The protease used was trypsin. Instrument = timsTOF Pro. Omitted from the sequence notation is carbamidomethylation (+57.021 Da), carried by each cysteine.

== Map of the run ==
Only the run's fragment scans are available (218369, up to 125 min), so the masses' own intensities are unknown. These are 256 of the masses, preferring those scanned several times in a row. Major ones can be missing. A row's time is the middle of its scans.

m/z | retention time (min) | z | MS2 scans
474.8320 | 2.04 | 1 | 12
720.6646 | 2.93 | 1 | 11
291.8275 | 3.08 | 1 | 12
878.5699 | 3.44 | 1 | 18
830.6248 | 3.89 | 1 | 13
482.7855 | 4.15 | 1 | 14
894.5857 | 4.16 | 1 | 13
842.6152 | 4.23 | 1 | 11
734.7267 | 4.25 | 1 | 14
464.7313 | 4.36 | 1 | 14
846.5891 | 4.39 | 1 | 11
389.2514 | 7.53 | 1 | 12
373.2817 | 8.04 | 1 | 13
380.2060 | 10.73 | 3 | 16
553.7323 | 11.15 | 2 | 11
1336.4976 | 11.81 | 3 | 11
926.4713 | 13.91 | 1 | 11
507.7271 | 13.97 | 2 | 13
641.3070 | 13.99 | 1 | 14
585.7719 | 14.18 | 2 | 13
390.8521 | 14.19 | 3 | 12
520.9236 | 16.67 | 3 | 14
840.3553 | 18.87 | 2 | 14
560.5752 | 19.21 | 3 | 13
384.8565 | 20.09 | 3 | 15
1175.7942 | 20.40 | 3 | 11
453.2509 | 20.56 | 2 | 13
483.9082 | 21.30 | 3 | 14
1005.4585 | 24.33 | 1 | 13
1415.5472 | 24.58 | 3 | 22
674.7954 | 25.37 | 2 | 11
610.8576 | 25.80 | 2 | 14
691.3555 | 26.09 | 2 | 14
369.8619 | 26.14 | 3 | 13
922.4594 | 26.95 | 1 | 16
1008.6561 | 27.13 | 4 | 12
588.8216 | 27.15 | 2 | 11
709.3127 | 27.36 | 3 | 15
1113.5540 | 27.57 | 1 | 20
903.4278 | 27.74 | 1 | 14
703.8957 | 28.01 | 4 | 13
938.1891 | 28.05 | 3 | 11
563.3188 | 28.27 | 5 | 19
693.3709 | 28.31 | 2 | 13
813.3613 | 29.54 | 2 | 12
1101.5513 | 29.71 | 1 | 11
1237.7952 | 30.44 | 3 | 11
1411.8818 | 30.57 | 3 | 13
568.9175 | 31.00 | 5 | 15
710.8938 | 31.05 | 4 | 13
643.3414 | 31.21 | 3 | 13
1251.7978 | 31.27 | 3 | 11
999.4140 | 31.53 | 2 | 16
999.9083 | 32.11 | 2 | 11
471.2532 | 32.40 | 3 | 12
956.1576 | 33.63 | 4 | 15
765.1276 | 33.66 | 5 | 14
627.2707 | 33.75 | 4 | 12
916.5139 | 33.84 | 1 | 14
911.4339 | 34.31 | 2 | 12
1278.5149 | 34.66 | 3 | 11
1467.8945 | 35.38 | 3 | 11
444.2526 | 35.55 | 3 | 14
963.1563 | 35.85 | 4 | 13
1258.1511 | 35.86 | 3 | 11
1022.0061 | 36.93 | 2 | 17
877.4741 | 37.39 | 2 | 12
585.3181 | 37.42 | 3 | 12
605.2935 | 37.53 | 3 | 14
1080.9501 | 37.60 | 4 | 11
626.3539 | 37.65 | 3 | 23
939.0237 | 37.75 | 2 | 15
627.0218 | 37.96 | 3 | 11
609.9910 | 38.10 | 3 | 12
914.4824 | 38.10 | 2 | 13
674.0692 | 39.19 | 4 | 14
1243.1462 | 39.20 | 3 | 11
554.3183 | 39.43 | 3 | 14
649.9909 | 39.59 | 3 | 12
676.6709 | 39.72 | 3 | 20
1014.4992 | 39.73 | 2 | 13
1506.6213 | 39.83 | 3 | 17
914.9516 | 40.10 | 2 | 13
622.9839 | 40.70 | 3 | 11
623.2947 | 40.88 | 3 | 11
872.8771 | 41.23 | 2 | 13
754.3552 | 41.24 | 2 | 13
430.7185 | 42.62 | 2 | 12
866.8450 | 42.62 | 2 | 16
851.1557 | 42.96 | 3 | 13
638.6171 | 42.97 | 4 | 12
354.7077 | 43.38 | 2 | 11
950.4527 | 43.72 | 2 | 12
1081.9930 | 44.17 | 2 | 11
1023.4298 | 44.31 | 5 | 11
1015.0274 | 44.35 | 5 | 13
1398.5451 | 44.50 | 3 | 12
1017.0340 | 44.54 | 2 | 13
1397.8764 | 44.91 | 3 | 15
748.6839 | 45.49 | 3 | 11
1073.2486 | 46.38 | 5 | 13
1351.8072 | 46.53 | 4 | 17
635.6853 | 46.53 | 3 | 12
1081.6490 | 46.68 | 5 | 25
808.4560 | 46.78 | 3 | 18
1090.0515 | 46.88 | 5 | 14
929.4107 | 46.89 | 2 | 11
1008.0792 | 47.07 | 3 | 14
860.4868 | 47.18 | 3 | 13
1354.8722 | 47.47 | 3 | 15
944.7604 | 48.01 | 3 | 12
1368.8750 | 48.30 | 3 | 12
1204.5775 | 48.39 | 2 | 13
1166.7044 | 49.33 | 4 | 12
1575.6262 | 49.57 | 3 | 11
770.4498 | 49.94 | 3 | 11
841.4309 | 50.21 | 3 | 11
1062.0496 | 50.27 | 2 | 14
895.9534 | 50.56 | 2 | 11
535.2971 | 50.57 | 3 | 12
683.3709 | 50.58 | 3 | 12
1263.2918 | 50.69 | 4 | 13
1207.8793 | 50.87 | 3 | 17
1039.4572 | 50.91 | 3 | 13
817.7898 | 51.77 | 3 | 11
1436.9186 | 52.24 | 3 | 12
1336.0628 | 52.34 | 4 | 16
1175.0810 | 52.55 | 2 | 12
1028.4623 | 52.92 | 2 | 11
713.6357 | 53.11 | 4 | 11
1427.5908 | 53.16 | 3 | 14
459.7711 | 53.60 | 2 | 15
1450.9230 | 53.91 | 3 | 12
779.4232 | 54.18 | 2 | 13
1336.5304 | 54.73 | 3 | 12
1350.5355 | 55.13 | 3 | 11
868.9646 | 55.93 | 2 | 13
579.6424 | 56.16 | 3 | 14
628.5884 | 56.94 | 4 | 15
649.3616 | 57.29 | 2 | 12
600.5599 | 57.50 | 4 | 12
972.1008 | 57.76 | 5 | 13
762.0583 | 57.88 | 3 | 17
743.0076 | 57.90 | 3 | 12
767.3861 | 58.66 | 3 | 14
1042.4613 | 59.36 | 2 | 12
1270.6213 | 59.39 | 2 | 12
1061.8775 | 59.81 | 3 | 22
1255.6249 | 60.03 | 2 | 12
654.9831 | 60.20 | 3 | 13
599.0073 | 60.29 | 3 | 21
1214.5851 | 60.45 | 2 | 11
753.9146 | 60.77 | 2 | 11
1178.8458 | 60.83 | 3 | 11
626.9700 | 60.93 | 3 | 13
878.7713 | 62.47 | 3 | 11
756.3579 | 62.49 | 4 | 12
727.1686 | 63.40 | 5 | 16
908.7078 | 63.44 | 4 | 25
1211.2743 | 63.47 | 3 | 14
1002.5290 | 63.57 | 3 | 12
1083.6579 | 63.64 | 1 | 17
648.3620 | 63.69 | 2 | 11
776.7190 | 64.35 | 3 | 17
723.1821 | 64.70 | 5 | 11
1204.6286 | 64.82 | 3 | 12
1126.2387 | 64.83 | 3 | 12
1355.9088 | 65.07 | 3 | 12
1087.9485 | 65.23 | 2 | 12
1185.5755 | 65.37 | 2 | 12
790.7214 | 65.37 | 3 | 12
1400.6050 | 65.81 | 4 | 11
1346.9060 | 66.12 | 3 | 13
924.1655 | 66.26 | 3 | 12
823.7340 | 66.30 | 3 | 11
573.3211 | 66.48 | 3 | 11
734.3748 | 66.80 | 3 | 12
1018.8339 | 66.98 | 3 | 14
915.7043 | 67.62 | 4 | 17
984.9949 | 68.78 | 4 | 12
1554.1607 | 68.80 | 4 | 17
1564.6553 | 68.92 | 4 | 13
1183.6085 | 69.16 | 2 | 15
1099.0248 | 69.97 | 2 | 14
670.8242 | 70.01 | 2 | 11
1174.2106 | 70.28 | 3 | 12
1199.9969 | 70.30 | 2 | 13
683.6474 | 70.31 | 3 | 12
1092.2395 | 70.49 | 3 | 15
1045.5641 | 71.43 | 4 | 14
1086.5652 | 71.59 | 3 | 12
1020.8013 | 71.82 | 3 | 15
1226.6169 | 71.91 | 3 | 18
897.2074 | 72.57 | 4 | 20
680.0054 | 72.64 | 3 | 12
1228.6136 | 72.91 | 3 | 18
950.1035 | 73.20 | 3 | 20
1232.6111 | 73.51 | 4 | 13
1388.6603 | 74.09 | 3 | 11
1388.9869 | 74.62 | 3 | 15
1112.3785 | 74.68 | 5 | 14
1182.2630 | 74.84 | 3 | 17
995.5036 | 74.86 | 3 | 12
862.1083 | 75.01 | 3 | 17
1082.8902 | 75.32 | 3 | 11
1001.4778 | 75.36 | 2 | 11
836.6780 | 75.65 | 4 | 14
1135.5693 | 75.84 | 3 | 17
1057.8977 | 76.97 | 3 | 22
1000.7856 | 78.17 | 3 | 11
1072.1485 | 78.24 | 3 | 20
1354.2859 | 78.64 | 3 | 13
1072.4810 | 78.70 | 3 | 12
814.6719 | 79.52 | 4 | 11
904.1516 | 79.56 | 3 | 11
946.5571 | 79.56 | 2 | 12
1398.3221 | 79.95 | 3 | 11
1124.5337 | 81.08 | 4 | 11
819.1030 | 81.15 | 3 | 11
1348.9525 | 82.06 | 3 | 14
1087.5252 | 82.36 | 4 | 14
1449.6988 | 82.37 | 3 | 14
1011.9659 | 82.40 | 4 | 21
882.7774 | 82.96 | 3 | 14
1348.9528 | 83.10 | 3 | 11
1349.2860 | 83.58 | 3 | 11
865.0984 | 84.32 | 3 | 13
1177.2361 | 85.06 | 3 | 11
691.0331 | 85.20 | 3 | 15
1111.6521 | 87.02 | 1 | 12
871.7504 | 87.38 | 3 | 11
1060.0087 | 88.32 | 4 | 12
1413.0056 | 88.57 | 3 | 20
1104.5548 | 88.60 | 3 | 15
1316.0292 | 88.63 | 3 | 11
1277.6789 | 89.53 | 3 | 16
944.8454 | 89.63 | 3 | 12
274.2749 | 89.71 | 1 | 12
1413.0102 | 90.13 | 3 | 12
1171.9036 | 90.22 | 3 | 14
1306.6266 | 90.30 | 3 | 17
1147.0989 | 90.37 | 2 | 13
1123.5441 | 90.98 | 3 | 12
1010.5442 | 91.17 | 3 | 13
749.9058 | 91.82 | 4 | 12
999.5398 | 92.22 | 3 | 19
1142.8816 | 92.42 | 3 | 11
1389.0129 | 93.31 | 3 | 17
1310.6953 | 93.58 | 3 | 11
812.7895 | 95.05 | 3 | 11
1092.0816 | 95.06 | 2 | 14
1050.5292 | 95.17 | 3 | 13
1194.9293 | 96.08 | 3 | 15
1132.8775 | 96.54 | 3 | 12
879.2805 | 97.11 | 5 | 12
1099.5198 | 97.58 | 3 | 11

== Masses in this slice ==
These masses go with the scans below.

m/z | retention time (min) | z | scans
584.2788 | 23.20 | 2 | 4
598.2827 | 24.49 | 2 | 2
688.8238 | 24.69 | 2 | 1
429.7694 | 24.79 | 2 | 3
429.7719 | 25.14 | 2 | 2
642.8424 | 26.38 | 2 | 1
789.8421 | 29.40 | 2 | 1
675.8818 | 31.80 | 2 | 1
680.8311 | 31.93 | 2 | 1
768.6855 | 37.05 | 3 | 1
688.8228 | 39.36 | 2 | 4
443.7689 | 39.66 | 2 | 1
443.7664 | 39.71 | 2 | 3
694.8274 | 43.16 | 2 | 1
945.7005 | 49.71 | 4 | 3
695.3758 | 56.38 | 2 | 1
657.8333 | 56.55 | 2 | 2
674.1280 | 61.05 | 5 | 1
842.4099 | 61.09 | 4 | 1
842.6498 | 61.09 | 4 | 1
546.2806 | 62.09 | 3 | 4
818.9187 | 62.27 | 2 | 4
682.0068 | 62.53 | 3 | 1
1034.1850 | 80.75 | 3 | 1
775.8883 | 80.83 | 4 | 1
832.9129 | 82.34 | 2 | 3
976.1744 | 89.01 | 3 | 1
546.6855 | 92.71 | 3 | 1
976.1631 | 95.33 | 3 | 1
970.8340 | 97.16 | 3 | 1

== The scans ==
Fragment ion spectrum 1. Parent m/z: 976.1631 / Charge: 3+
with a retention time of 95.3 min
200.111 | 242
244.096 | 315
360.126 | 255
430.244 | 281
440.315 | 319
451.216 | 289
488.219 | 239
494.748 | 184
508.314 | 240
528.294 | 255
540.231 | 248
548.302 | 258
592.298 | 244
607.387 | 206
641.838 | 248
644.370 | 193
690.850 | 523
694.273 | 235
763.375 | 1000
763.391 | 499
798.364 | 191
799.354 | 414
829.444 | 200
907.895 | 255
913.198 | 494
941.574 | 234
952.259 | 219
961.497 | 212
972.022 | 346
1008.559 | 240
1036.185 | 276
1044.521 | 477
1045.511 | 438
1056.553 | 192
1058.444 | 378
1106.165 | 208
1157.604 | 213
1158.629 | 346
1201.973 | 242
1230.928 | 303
First choice: IQLINNMLDQVNEMIIGGGM[Oxidation]AFTFLK
P(correct): 0.60
Next best: none
Annotated peaks:
y4 508.314
y10 1044.521
y11 1157.604

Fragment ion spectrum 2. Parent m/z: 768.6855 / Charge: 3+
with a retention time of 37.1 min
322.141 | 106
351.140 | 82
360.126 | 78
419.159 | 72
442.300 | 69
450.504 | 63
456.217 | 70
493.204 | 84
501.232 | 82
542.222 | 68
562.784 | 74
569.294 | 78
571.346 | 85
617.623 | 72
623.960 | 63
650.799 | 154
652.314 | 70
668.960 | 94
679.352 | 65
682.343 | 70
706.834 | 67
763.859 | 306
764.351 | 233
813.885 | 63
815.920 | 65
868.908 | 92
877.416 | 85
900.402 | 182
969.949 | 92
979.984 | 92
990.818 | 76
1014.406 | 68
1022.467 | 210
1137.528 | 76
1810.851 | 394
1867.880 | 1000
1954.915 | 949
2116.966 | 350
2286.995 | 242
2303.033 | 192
First choice: DAYSGGQVNLYHVHS[Formyl]EGWTR
P(correct): 0.25
Next best: DAYSGGQVNLYHVHSEGWT[Formyl]R - 0.10
Localization is not certain.
Annotated peaks for the leading candidate:
a3 322.141
b4-H2O 419.159
y11^2 706.834
y12^2 763.859
y14-NH3^2 868.908
y14^2 877.416
y7 900.402
y15 1810.851
y16 1867.880
y17 1954.915

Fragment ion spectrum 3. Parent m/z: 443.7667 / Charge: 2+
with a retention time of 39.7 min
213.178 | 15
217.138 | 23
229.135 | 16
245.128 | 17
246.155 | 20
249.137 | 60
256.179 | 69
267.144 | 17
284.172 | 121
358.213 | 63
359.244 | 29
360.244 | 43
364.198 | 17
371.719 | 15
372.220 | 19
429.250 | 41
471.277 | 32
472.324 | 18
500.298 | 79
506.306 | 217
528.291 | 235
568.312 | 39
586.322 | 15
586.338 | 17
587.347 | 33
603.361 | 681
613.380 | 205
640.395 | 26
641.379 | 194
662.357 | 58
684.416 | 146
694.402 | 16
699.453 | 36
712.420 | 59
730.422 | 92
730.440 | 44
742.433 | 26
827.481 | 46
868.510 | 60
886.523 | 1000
First choice: [Formyl]-VRMLIAR
P(correct): 0.80
Next best: none
Annotated peaks:
y2 246.155
a2 256.179
b2-NH3 267.144
b2 284.172
internal-MLI 358.213
y3 359.244
y6-NH3^2 371.719
internal-MLIA 429.250
y4 472.324
a4 500.298
b4 528.291
y5-NH3 586.338
y5 603.361
a5 613.380
b5 641.379
b6-H2O 694.402
b6 712.420
y6-NH3 742.433
p 886.523

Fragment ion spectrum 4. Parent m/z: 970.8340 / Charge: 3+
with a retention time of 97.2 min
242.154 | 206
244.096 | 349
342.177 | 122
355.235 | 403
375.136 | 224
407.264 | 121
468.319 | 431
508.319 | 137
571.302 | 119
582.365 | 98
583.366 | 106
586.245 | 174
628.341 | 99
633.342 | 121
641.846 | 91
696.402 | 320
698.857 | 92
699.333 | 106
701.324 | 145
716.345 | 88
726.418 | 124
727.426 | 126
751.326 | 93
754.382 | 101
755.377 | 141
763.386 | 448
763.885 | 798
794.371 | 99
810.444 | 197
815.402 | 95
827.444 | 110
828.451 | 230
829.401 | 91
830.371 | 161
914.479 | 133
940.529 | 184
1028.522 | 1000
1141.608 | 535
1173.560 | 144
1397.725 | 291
First choice: IQLINNMLDQVNEMIIGGGMAFTFLK
P(correct): 0.99
Next best: none
Annotated peaks:
b2 242.154
internal-INN 342.177
b3 355.235
internal-NEM 375.136
y3 407.264
b4 468.319
y4 508.319
y11^2 571.302
b5 582.365
b6 696.402
y6 726.418
b7 827.444
y8 914.479
b8 940.529
y10 1028.522
y11 1141.608

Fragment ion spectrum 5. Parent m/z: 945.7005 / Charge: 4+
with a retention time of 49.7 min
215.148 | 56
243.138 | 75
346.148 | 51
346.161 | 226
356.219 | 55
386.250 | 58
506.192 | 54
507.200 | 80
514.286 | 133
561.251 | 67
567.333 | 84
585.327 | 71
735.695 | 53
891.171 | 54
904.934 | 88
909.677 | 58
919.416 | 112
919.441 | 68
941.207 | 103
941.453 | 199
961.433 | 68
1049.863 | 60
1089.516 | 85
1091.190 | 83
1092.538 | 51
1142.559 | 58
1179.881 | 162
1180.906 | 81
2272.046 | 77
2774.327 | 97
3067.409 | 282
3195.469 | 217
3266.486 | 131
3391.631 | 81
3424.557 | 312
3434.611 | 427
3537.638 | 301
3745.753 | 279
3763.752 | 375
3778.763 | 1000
First choice: EILGTAQSVGCTIDGRPPHDVIDDINSGKVECPSE[Methyl]
P(correct): 0.40
Next best: none
Annotated peaks:
b2 243.138
y3 346.161
b3 356.219
y4 506.192
b5 514.286
b6 585.327
y8 919.416
p-H2O^4 941.207
p-NH3^4 941.453
y30^3 1089.516
y33^3 1179.881
b26 2774.327
y28 3067.409
y29 3195.469
y30 3266.486
y32 3424.557
b32 3434.611
y33 3537.638

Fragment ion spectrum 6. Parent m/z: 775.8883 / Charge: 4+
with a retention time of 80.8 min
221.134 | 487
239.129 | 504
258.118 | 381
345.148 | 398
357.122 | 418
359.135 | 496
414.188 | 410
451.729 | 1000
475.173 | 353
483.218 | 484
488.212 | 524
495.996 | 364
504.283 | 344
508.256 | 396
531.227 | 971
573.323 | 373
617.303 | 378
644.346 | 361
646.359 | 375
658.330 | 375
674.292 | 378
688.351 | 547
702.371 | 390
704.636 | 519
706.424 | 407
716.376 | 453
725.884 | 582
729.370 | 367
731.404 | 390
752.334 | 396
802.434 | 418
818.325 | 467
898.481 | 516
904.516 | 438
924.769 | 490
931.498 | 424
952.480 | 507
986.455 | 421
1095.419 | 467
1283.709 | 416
First choice: MGVEAVMALLEATPETPACVVSLSGNQAVR
P(correct): 0.60
Next best: none
Annotated peaks:
b5 488.212
y6 644.346
y14^2 729.370
y9 931.498

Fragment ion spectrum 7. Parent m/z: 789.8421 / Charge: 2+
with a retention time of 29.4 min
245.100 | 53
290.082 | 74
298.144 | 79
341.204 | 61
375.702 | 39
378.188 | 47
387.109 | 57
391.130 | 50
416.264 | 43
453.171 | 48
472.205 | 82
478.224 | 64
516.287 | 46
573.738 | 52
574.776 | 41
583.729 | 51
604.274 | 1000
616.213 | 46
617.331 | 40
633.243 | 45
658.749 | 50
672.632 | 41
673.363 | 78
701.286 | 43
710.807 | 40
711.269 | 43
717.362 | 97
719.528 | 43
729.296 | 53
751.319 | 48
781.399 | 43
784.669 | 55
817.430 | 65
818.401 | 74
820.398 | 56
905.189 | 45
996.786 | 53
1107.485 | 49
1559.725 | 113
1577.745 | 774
First choice: DINECETIPEACK
P(correct): 0.90
Next best: none
Annotated peaks:
internal-CET 391.130
b4 472.205
y5 604.274
y6 717.362
y9 1107.485

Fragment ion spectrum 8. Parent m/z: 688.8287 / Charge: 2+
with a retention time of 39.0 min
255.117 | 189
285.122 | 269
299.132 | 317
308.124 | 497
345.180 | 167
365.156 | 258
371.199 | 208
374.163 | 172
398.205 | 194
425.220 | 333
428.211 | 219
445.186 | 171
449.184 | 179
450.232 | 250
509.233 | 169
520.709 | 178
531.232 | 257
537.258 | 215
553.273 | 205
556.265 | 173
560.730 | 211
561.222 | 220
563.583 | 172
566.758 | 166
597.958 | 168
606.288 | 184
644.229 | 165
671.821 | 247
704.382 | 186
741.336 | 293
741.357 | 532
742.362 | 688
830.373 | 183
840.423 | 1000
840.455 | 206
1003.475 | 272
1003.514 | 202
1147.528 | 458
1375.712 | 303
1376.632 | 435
First choice: ASAGSYVSTQMFK
P(correct): 0.99
Next best: none
Annotated peaks:
internal-GSY 308.124
b5 374.163
y3 425.220
y9-NH3^2 537.258
y4 553.273
y6 741.357
y7 840.423
y8 1003.475
y10 1147.528
p 1376.632

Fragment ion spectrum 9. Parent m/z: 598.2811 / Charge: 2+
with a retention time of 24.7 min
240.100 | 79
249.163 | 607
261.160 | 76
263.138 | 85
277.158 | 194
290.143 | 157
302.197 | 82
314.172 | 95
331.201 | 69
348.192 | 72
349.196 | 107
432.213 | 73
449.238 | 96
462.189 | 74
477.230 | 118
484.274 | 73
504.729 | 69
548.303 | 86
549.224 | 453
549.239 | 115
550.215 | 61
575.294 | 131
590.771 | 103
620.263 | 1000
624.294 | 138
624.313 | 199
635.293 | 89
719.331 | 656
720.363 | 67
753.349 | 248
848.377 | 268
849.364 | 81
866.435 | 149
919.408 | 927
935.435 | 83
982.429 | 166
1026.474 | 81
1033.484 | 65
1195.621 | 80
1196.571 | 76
First choice: none found

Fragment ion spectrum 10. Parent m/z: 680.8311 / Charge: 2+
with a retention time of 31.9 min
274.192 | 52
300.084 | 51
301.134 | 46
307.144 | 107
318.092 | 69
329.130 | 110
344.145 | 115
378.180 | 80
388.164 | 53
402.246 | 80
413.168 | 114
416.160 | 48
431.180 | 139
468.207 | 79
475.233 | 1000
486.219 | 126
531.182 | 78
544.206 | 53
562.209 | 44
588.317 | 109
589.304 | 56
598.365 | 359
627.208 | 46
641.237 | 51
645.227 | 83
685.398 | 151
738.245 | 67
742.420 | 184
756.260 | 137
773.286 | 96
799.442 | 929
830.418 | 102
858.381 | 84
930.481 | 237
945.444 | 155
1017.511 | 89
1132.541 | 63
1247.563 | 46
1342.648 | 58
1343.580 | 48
First choice: LDDSMGGSPVQVR
P(correct): 0.99
Next best: none
Annotated peaks:
internal-DDS-H2O 300.084
internal-DDS 318.092
b3 344.145
y3 402.246
b4-H2O 413.168
b4 431.180
b5-H2O 544.206
y5 598.365
y6 685.398
y7 742.420
y8 799.442
y9 930.481
y10 1017.511
y11 1132.541
y12 1247.563

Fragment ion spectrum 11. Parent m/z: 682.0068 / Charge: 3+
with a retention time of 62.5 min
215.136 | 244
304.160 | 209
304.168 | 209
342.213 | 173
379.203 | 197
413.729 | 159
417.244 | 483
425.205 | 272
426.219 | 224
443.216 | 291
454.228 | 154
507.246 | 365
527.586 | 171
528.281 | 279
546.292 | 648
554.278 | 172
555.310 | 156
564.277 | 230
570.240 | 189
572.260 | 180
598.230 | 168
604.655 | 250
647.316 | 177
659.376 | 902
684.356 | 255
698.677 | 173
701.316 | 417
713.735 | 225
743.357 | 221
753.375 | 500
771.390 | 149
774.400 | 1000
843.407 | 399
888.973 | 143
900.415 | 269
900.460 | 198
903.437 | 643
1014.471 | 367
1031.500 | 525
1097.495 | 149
First choice: ELEAQLSELQEDLELER
P(correct): 0.99
Next best: none
Annotated peaks:
a2 215.136
y2 304.160
y3 417.244
b4-H2O 425.205
b4 443.216
y8-H2O^2 507.246
y4-H2O 528.281
y4 546.292
y9-NH3^2 564.277
y5 659.376
b6 684.356
b7-H2O 753.375
b7 771.390
y6 774.400
b8 900.415
y7 903.437
y8-NH3 1014.471
y8 1031.500

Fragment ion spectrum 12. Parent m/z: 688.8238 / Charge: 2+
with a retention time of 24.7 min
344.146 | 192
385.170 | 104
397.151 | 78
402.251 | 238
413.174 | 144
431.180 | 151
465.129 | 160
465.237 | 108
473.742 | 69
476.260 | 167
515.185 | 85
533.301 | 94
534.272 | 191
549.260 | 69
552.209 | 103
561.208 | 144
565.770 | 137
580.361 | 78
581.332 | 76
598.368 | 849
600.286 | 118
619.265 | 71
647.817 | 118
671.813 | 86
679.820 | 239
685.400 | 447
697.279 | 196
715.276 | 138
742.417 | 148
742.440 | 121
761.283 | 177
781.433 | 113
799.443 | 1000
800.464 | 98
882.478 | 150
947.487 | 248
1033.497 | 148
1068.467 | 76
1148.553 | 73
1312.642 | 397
Compared with scan 10, the neutral mass is about 15.99 Da heavier. Recurring here: that scan's b3, b4, y3, y5, y6, y7 and y8. Shifted by that mass: that scan's y10 to 1033.497.
First choice: LDDSM[Oxidation]GGSPVQVR
P(correct): 0.99
Next best: none
Annotated peaks:
b3 344.146
y3 402.251
b4-H2O 413.174
b4 431.180
internal-DDSM[Oxidation] 465.129
y9-NH3^2 465.237
y9^2 473.742
y11-H2O^2 565.770
y5-NH3 581.332
y5 598.368
p-H2O^2 679.820
y6 685.400
y7 742.417
b8-H2O 761.283
y8-H2O 781.433
y8 799.443
y9-CH4SO 882.478
y10 1033.497
y11 1148.553

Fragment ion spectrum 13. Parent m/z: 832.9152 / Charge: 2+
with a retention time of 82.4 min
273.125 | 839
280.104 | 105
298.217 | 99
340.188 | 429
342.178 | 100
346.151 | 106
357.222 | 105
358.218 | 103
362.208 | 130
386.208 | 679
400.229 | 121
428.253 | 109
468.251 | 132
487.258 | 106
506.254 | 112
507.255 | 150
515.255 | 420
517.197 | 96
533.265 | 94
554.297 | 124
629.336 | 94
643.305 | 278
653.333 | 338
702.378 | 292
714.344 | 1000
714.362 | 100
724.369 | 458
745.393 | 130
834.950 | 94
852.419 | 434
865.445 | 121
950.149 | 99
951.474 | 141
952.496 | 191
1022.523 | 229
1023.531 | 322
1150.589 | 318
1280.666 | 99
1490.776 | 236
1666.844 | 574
First choice: [Formyl]-FPLEQAVQAFETTR
P(correct): 0.90
Next best: none
Annotated peaks:
b2 273.125
internal-PLE 340.188
a3 358.218
b3 386.208
a4 487.258
y4 506.254
b4 515.255
b5 643.305
y5 653.333
b6 714.344
y6 724.369
y13^2 745.393
y7 852.419
y8 951.474
y9 1022.523
y10 1150.589

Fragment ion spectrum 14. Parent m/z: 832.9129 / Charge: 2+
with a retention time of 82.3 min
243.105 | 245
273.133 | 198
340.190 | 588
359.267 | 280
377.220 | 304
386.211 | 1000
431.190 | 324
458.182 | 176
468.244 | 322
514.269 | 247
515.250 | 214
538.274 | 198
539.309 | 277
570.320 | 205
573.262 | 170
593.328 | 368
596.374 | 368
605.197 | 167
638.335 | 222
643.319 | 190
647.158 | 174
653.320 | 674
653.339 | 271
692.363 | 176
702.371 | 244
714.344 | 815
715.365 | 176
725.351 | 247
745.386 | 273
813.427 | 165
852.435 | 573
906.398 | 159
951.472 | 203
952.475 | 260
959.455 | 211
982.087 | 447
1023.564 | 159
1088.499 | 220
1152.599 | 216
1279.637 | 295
The same precursor as scan 13 and at about the same time. The peaks in common include scan 13's b3, b4, b5, b6, y5, y7, y8 and y13^2.
First choice: [Formyl]-FPLEQAVQAFETTR
P(correct): 0.90
Next best: none
Annotated peaks:
internal-PLE 340.190
y3 377.220
b3 386.211
b4 515.250
b5 643.319
y5 653.320
b6 714.344
y13^2 745.386
b7 813.427
y7 852.435
y8 951.472
y11 1279.637

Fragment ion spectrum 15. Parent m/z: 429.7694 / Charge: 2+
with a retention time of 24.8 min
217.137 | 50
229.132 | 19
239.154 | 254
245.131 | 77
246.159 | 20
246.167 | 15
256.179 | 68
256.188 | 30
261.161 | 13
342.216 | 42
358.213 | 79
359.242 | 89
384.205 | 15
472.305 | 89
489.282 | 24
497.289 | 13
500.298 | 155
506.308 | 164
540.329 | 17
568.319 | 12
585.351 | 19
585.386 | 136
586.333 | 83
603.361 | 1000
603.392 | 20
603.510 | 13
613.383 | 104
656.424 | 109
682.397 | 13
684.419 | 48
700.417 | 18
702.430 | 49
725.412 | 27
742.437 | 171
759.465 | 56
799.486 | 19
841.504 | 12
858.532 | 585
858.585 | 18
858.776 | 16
First choice: VRMLIAR
P(correct): 0.70
Next best: none
Annotated peaks:
internal-ML-CO 217.137
y2-NH3 229.132
b2-NH3 239.154
internal-ML 245.131
y2 246.159
b2 256.179
y3-NH3 342.216
internal-MLI 358.213
y3 359.242
a4 472.305
b4 500.298
a5 585.386
y5-NH3 586.333
y5 603.361
b5 613.383
a6 656.424
b6 684.419
y6-NH3 742.437
y6 759.465
p 858.532

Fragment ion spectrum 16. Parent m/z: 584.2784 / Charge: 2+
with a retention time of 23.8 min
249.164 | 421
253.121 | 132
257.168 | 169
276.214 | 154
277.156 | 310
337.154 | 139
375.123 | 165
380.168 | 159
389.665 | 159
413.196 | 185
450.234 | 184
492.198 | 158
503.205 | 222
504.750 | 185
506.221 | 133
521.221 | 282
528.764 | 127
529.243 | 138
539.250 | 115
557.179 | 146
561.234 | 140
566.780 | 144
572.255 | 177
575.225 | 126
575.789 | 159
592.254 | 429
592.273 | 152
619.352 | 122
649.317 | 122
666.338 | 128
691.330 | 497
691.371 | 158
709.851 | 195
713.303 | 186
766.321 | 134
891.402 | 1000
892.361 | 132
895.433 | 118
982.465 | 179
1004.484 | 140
First choice: YLAEVASGDDK
P(correct): 0.99
Next best: none
Annotated peaks:
a2 249.164
b2 277.156
y5-H2O 503.205
y5 521.221
y6-NH3 575.225
y6 592.254
y7 691.330
y9 891.402
y10 1004.484

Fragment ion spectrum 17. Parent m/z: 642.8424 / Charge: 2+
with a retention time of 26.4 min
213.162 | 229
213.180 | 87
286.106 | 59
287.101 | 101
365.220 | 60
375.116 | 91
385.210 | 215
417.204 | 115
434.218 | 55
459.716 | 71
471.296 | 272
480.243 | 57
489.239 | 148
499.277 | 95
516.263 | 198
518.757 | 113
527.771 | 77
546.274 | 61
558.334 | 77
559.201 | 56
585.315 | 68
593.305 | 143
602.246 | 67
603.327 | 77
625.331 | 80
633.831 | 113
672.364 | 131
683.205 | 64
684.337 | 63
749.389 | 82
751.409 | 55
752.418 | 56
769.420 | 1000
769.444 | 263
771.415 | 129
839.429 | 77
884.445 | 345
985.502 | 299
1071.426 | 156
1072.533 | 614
First choice: VLSTDPNSPNLK
P(correct): 0.99
Next best: none
Annotated peaks:
b2 213.162
y7^2 385.210
y8-NH3^2 434.218
y4 471.296
b5 516.263
y10-H2O^2 527.771
y5 558.334
y11^2 593.305
p-H2O^2 633.831
y6 672.364
y7-H2O 751.409
y7 769.420
y8 884.445
y9 985.502
y10 1072.533

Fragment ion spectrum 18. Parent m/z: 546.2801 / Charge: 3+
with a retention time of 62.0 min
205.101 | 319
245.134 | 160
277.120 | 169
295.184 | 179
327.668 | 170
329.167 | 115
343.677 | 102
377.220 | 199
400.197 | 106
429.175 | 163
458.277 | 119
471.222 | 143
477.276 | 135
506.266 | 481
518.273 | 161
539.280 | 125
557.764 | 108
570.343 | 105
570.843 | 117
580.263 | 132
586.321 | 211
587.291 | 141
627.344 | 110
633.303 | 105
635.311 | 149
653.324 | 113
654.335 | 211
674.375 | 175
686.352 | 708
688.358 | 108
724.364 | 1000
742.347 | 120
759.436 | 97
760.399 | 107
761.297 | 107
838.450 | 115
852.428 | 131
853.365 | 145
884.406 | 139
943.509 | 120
Relative to scan 14, the neutral mass is about 27.99 Da lighter. The peaks in common include that scan's y3, y5 and y7. Moved by the same mass: that scan's b6 to 686.352.
First choice: FPLEQAVQAFETTR
P(correct): 0.90
Next best: none
Annotated peaks:
b2 245.134
y3 377.220
y4 506.266
y5-H2O 635.311
y5 653.324
b6 686.352
y12-NH3^2 688.358
y6 724.364
y7 852.428

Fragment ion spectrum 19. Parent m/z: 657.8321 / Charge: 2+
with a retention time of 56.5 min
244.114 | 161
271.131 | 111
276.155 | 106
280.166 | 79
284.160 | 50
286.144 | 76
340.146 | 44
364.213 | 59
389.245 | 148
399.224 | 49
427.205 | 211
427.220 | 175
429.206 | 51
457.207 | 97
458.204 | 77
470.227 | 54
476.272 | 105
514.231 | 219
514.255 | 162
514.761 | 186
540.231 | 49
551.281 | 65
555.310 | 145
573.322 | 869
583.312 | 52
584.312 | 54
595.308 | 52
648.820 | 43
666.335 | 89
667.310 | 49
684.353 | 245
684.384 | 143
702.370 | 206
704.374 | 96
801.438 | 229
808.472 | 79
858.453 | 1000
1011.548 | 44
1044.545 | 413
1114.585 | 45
First choice: [Formyl]-EIWGVEPSLEK
P(correct): 0.90
Next best: none
Annotated peaks:
b2 271.131
y2 276.155
y3 389.245
internal-EPSL 427.220
a3 429.206
b3 457.207
y4 476.272
b4 514.231
y9-NH3^2 514.255
y9-NH3^2 M+1 514.761
y5-H2O 555.310
y5 573.322
p-H2O^2 648.820
y6-H2O 684.353
y6 702.370
y7 801.438
y8 858.453
y9 1044.545

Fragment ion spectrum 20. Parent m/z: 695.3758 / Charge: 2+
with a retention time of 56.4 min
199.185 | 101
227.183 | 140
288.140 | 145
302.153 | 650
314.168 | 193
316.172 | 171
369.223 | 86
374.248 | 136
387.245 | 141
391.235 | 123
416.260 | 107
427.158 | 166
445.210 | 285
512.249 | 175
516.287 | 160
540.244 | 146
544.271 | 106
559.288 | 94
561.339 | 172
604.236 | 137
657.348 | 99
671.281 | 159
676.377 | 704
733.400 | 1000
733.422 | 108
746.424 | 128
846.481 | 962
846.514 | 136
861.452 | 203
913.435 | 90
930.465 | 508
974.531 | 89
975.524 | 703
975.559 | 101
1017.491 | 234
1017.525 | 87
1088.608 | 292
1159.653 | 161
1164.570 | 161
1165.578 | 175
First choice: VMALELGPYQIR
P(correct): 0.99
Next best: none
Annotated peaks:
b3 302.153
internal-ALE 314.168
y3 416.260
internal-MALE 445.210
y5 676.377
y6 733.400
y7 846.481
y8 975.524
y9 1088.608
y10 1159.653

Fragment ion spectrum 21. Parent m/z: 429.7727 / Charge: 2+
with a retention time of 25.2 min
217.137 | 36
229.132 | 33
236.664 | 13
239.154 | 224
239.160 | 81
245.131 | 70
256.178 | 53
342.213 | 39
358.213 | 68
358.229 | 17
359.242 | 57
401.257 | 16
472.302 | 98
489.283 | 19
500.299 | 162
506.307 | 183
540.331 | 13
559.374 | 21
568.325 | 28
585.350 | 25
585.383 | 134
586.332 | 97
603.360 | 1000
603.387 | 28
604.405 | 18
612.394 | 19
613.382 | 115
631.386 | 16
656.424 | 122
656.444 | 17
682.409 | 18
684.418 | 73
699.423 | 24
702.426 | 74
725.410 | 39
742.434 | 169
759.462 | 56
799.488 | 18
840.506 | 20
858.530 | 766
First choice: VRMLIAR
P(correct): 0.98
Next best: none
Annotated peaks:
internal-ML-CO 217.137
y4^2 236.664
internal-ML 245.131
b2 256.178
y3-NH3 342.213
internal-MLI 358.213
y3 359.242
a4 472.302
b4 500.299
y5-NH3 586.332
y5 603.360
b5 613.382
a6 656.424
b6 684.418
y6-NH3 742.434
y6 759.462
p 858.530

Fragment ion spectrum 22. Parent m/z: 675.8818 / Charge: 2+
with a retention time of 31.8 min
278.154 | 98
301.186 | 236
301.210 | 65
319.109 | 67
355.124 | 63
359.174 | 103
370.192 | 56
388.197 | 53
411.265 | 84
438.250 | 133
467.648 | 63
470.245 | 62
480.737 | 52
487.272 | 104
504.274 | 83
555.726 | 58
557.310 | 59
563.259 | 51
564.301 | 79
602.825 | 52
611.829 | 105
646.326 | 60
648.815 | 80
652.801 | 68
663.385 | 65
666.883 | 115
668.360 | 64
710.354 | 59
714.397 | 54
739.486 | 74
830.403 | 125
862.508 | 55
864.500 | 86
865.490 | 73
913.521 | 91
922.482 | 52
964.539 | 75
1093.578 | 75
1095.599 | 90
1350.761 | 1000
First choice: KQMVVDVLHPGK
P(correct): 0.99
Next best: none
Annotated peaks:
y3 301.186
internal-QMV 359.174
b3-H2O 370.192
b3 388.197
y4 438.250
b4-NH3 470.245
b4 487.272
b11^2 602.825
y11^2 611.829
p-H2O^2 666.883
y8 864.500
b8 913.521
p 1350.761

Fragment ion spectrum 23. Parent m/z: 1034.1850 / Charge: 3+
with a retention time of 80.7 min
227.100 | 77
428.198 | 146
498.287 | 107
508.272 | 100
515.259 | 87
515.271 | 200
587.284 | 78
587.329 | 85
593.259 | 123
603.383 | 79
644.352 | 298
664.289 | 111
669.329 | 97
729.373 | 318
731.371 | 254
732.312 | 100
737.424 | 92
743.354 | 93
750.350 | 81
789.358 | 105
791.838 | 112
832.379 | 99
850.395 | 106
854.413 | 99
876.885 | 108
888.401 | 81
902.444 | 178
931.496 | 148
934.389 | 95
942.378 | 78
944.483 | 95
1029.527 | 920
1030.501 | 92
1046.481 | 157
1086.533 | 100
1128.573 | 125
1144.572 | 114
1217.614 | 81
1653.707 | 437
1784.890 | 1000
First choice: MGVEAVMALLEATPETPACVVSLSGNQAVR
P(correct): 0.90
Next best: none
Annotated peaks:
internal-PACV 428.198
b6 587.284
y5 587.329
y6 644.352
y14^2 729.373
y7 731.371
b8 789.358
b9 902.444
y9 931.496
b11 1144.572
y17 1784.890

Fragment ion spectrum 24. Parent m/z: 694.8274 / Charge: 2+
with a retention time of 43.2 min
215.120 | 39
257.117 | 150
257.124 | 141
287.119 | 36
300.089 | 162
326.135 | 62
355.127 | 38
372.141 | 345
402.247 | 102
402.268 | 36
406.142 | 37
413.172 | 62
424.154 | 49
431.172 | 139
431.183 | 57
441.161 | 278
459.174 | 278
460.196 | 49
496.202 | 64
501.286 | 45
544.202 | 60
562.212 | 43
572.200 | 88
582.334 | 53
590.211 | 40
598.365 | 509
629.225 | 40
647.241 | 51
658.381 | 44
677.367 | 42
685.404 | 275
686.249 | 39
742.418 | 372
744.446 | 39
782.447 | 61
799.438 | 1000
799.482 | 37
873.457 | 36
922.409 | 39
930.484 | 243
Compared with scan 10, this peptide measures about 27.99 Da heavier. The peaks in common include scan 10's y3, y5, y6, y7, y8 and y9. Shifted by that mass: that scan's b3 to 372.141, b4 to 459.174.
First choice: [Formyl]-LDDSMGGSPVQVR
P(correct): 0.85
Next best: none
Annotated peaks:
b2 257.117
b3 372.141
y3 402.247
b4-H2O 441.161
b4 459.174
b5-H2O 572.200
b5 590.211
y5 598.365
b6-H2O 629.225
b6 647.241
y6 685.404
b7-H2O 686.249
y7 742.418
y8 799.438
y9 930.484

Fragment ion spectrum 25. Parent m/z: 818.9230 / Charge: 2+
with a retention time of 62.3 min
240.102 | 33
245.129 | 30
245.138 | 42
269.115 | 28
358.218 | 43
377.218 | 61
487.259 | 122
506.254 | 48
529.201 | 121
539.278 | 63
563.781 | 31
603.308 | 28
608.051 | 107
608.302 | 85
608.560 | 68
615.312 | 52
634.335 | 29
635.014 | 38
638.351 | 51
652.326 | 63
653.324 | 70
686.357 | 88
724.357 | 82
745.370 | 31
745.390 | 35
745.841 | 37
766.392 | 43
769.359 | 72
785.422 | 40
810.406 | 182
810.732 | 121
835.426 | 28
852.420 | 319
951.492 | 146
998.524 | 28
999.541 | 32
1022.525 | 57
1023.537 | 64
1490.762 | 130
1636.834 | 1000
The same neutral mass as scan 18, in a different charge state and at about the same time. The peaks in common include that scan's b2, b6, y3, y4, y5, y6 and y7.
First choice: FPLEQAVQAFETTR
P(correct): 0.99
Next best: none
Annotated peaks:
b2 245.129
b3 358.218
y3 377.218
b4 487.259
y4 506.254
b5 615.312
internal-PLEQAV 638.351
y5 653.324
b6 686.357
y6 724.357
y13^2 745.390
b7 785.422
p-NH3^2 810.406
y7 852.420
y8 951.492
y9 1022.525
y9 M+1 1023.537
p 1636.834

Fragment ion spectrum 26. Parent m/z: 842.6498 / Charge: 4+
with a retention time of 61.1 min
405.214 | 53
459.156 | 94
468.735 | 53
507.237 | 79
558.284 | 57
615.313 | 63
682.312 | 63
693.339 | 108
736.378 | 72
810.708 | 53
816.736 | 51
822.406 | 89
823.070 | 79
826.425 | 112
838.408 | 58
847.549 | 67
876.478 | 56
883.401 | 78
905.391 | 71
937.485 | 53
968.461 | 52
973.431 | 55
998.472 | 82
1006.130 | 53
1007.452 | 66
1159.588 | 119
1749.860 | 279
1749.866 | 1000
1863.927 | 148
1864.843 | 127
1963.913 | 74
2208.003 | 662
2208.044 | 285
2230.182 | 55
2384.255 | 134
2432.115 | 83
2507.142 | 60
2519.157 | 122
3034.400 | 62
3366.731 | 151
First choice: GYIANLGHGLYPDMDPENVGAFVEAVHTHSR via the M+1 peak
P(correct): 0.60
Next best: none
Annotated peaks:
b4 405.214
internal-PDMD 459.156
y8^2 468.735
b6-NH3 615.313
y6 736.378
b8 826.425
y18^2 998.472
b11 1159.588
y16 1749.866
y20 2208.003

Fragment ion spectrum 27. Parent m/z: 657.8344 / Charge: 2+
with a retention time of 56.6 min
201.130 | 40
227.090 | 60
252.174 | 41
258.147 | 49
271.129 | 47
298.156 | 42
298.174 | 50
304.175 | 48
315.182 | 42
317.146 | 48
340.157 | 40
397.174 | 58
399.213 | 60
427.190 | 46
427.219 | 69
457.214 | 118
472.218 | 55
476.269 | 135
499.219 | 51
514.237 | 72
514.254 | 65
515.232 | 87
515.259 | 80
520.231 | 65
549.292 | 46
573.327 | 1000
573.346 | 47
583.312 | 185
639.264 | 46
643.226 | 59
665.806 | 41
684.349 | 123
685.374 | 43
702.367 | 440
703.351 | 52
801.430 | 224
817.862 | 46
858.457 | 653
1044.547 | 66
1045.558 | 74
Same precursor as scan 19 and at about the same time. Shared peaks include scan 19's b3, b4, y4, y5, y6, y7, y8 and y9.
First choice: [Formyl]-EIWGVEPSLEK
P(correct): 0.90
Next best: none
Annotated peaks:
y2-H2O 258.147
b2 271.129
internal-PSL 298.174
internal-EPSL 427.219
b3 457.214
internal-WGVE 472.218
y4 476.269
b4 514.237
y9-NH3^2 514.254
y5 573.327
y6-H2O 684.349
y6 702.367
y7 801.430
y8 858.457
y9 1044.547
y9 M+1 1045.558

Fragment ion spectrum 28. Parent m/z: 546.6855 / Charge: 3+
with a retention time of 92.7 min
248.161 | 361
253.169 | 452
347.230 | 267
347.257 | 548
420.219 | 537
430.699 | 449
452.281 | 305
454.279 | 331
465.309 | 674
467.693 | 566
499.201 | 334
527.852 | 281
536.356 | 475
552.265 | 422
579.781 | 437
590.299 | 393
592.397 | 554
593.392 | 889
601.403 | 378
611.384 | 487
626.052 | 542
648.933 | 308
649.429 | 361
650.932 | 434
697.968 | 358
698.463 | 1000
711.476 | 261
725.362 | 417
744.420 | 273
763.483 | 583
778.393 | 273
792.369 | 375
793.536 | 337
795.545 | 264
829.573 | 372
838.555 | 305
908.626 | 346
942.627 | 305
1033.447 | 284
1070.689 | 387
First choice: LEVIILLLQKLNTK
P(correct): 0.90
Next best: none
Annotated peaks:
y2 248.161
y10^2 592.397
y11^2 648.933
y11^2 M+1 649.429
y12^2 698.463
y9 1070.689

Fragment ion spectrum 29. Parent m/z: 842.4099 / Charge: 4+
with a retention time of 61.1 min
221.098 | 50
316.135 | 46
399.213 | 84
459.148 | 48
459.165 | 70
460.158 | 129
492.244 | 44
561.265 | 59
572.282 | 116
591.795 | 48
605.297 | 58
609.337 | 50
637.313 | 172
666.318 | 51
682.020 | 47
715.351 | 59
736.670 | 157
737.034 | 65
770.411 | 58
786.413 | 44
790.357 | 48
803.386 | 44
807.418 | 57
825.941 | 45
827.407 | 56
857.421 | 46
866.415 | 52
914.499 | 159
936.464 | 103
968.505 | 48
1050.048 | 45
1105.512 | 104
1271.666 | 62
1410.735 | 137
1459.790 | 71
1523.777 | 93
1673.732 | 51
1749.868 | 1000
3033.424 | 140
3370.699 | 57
First choice: GYIANLGHGLYPDMDPENVGAFVEAVHTHSR
P(correct): 0.90
Next best: none
Annotated peaks:
y3 399.213
y10^2 591.795
y5 637.313
y20^3 736.670
y7 807.418
b9-NH3 866.415
y8 936.464
y14 1523.777
y16 1749.868
y28 3033.424

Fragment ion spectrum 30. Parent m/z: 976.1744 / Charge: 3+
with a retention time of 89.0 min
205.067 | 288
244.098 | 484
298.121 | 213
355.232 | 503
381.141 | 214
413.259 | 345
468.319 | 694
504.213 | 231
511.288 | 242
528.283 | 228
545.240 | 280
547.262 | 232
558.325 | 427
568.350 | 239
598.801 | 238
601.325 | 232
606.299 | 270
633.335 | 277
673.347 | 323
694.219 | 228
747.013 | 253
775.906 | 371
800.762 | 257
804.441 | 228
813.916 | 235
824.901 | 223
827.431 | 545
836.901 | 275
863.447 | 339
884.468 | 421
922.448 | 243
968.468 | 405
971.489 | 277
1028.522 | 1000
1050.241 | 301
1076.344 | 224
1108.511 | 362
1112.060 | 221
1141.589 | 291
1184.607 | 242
First choice: IQLINNMLDKVNEM[Oxidation]IIGGGMAFTFLK
P(correct): 0.60
Next best: none
Annotated peaks:
b3 355.232
b4 468.319
b11-NH3^2 633.335
y15-H2O^2 813.916
b7 827.431
b14^2 836.901
y16-H2O^2 863.447
b15-H2O^2 884.468
y9 971.489
y10 1028.522
y11 1141.589

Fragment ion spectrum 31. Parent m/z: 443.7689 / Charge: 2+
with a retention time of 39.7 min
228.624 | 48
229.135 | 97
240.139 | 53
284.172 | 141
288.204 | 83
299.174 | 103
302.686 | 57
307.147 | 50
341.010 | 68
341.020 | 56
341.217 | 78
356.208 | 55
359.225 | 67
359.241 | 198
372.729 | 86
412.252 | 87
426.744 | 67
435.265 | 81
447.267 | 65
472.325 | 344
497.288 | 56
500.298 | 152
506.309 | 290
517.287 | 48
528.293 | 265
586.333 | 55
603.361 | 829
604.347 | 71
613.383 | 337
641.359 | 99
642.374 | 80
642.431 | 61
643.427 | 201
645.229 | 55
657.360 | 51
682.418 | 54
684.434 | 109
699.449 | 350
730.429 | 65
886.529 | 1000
Compared with scan 21, the neutral mass is about 27.99 Da heavier. Recurring here: scan 21's y3 and y5. Shifted by that mass: scan 21's b2 to 284.172, b4 to 528.293.
First choice: [Formyl]-VRMLIAR
P(correct): 0.55
Next best: none
Annotated peaks:
b2 284.172
y3 359.241
y4 472.325
a4 500.298
b4 528.293
y5-NH3 586.333
y5 603.361
p 886.529

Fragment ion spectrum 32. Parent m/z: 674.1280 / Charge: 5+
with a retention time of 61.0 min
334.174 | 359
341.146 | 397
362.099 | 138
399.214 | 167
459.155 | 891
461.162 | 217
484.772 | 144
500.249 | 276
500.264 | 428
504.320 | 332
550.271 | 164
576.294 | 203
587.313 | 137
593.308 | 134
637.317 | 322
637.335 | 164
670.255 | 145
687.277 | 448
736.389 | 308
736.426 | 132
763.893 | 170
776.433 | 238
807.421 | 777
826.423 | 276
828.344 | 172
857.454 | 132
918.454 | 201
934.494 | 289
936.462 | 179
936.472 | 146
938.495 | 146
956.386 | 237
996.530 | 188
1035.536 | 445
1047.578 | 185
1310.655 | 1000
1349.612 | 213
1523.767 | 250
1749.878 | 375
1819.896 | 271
Same neutral mass as scan 29, at another charge and at about the same time. Shared peaks include scan 29's y3, y5, y7, y8, y14 and y16.
First choice: GYIANLGHGLYPDMDPENVGAFVEAVHTHSR
P(correct): 0.90
Next best: none
Annotated peaks:
b3 334.174
internal-PEN 341.146
y3 399.214
internal-PDMD 459.155
y4 500.264
y5 637.317
y6 736.389
y7 807.421
b8 826.423
y8-H2O 918.454
y8 936.462
b10 996.530
y9 1035.536
y12 1310.655
y14 1523.767
y16 1749.878

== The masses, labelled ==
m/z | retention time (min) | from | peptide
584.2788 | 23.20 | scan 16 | YLAEVASGDDK
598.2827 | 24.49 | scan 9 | unknown
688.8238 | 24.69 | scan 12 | LDDSM[Oxidation]GGSPVQVR
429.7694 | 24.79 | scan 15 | VRMLIAR (uncertain)
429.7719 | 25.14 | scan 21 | VRMLIAR
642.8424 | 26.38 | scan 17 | VLSTDPNSPNLK
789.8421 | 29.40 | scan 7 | DINECETIPEACK
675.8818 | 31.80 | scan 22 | KQMVVDVLHPGK
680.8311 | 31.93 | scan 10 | LDDSMGGSPVQVR
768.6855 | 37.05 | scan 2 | DAYSGGQVNLYHVHS[Formyl]EGWTR (only a guess)
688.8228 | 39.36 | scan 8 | ASAGSYVSTQMFK
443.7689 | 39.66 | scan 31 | [Formyl]-VRMLIAR (uncertain)
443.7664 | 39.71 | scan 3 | [Formyl]-VRMLIAR (uncertain)
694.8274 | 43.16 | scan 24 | [Formyl]-LDDSMGGSPVQVR
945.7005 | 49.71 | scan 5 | EILGTAQSVGCTIDGRPPHDVIDDINSGKVECPSE[Methyl] (only a guess)
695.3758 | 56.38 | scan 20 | VMALELGPYQIR
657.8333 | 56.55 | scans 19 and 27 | [Formyl]-EIWGVEPSLEK
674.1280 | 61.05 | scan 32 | GYIANLGHGLYPDMDPENVGAFVEAVHTHSR
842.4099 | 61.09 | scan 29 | GYIANLGHGLYPDMDPENVGAFVEAVHTHSR
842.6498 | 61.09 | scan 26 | GYIANLGHGLYPDMDPENVGAFVEAVHTHSR via the M+1 peak (uncertain)
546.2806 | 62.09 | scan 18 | FPLEQAVQAFETTR
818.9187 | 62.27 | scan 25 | FPLEQAVQAFETTR
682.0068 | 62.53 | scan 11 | ELEAQLSELQEDLELER
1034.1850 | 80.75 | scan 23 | MGVEAVMALLEATPETPACVVSLSGNQAVR
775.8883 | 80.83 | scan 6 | MGVEAVMALLEATPETPACVVSLSGNQAVR (uncertain)
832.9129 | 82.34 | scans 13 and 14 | [Formyl]-FPLEQAVQAFETTR
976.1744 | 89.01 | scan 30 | IQLINNMLDKVNEM[Oxidation]IIGGGMAFTFLK (uncertain)
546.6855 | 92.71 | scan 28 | LEVIILLLQKLNTK
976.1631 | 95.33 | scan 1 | IQLINNMLDQVNEMIIGGGM[Oxidation]AFTFLK (uncertain)
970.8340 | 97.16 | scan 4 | IQLINNMLDQVNEMIIGGGMAFTFLK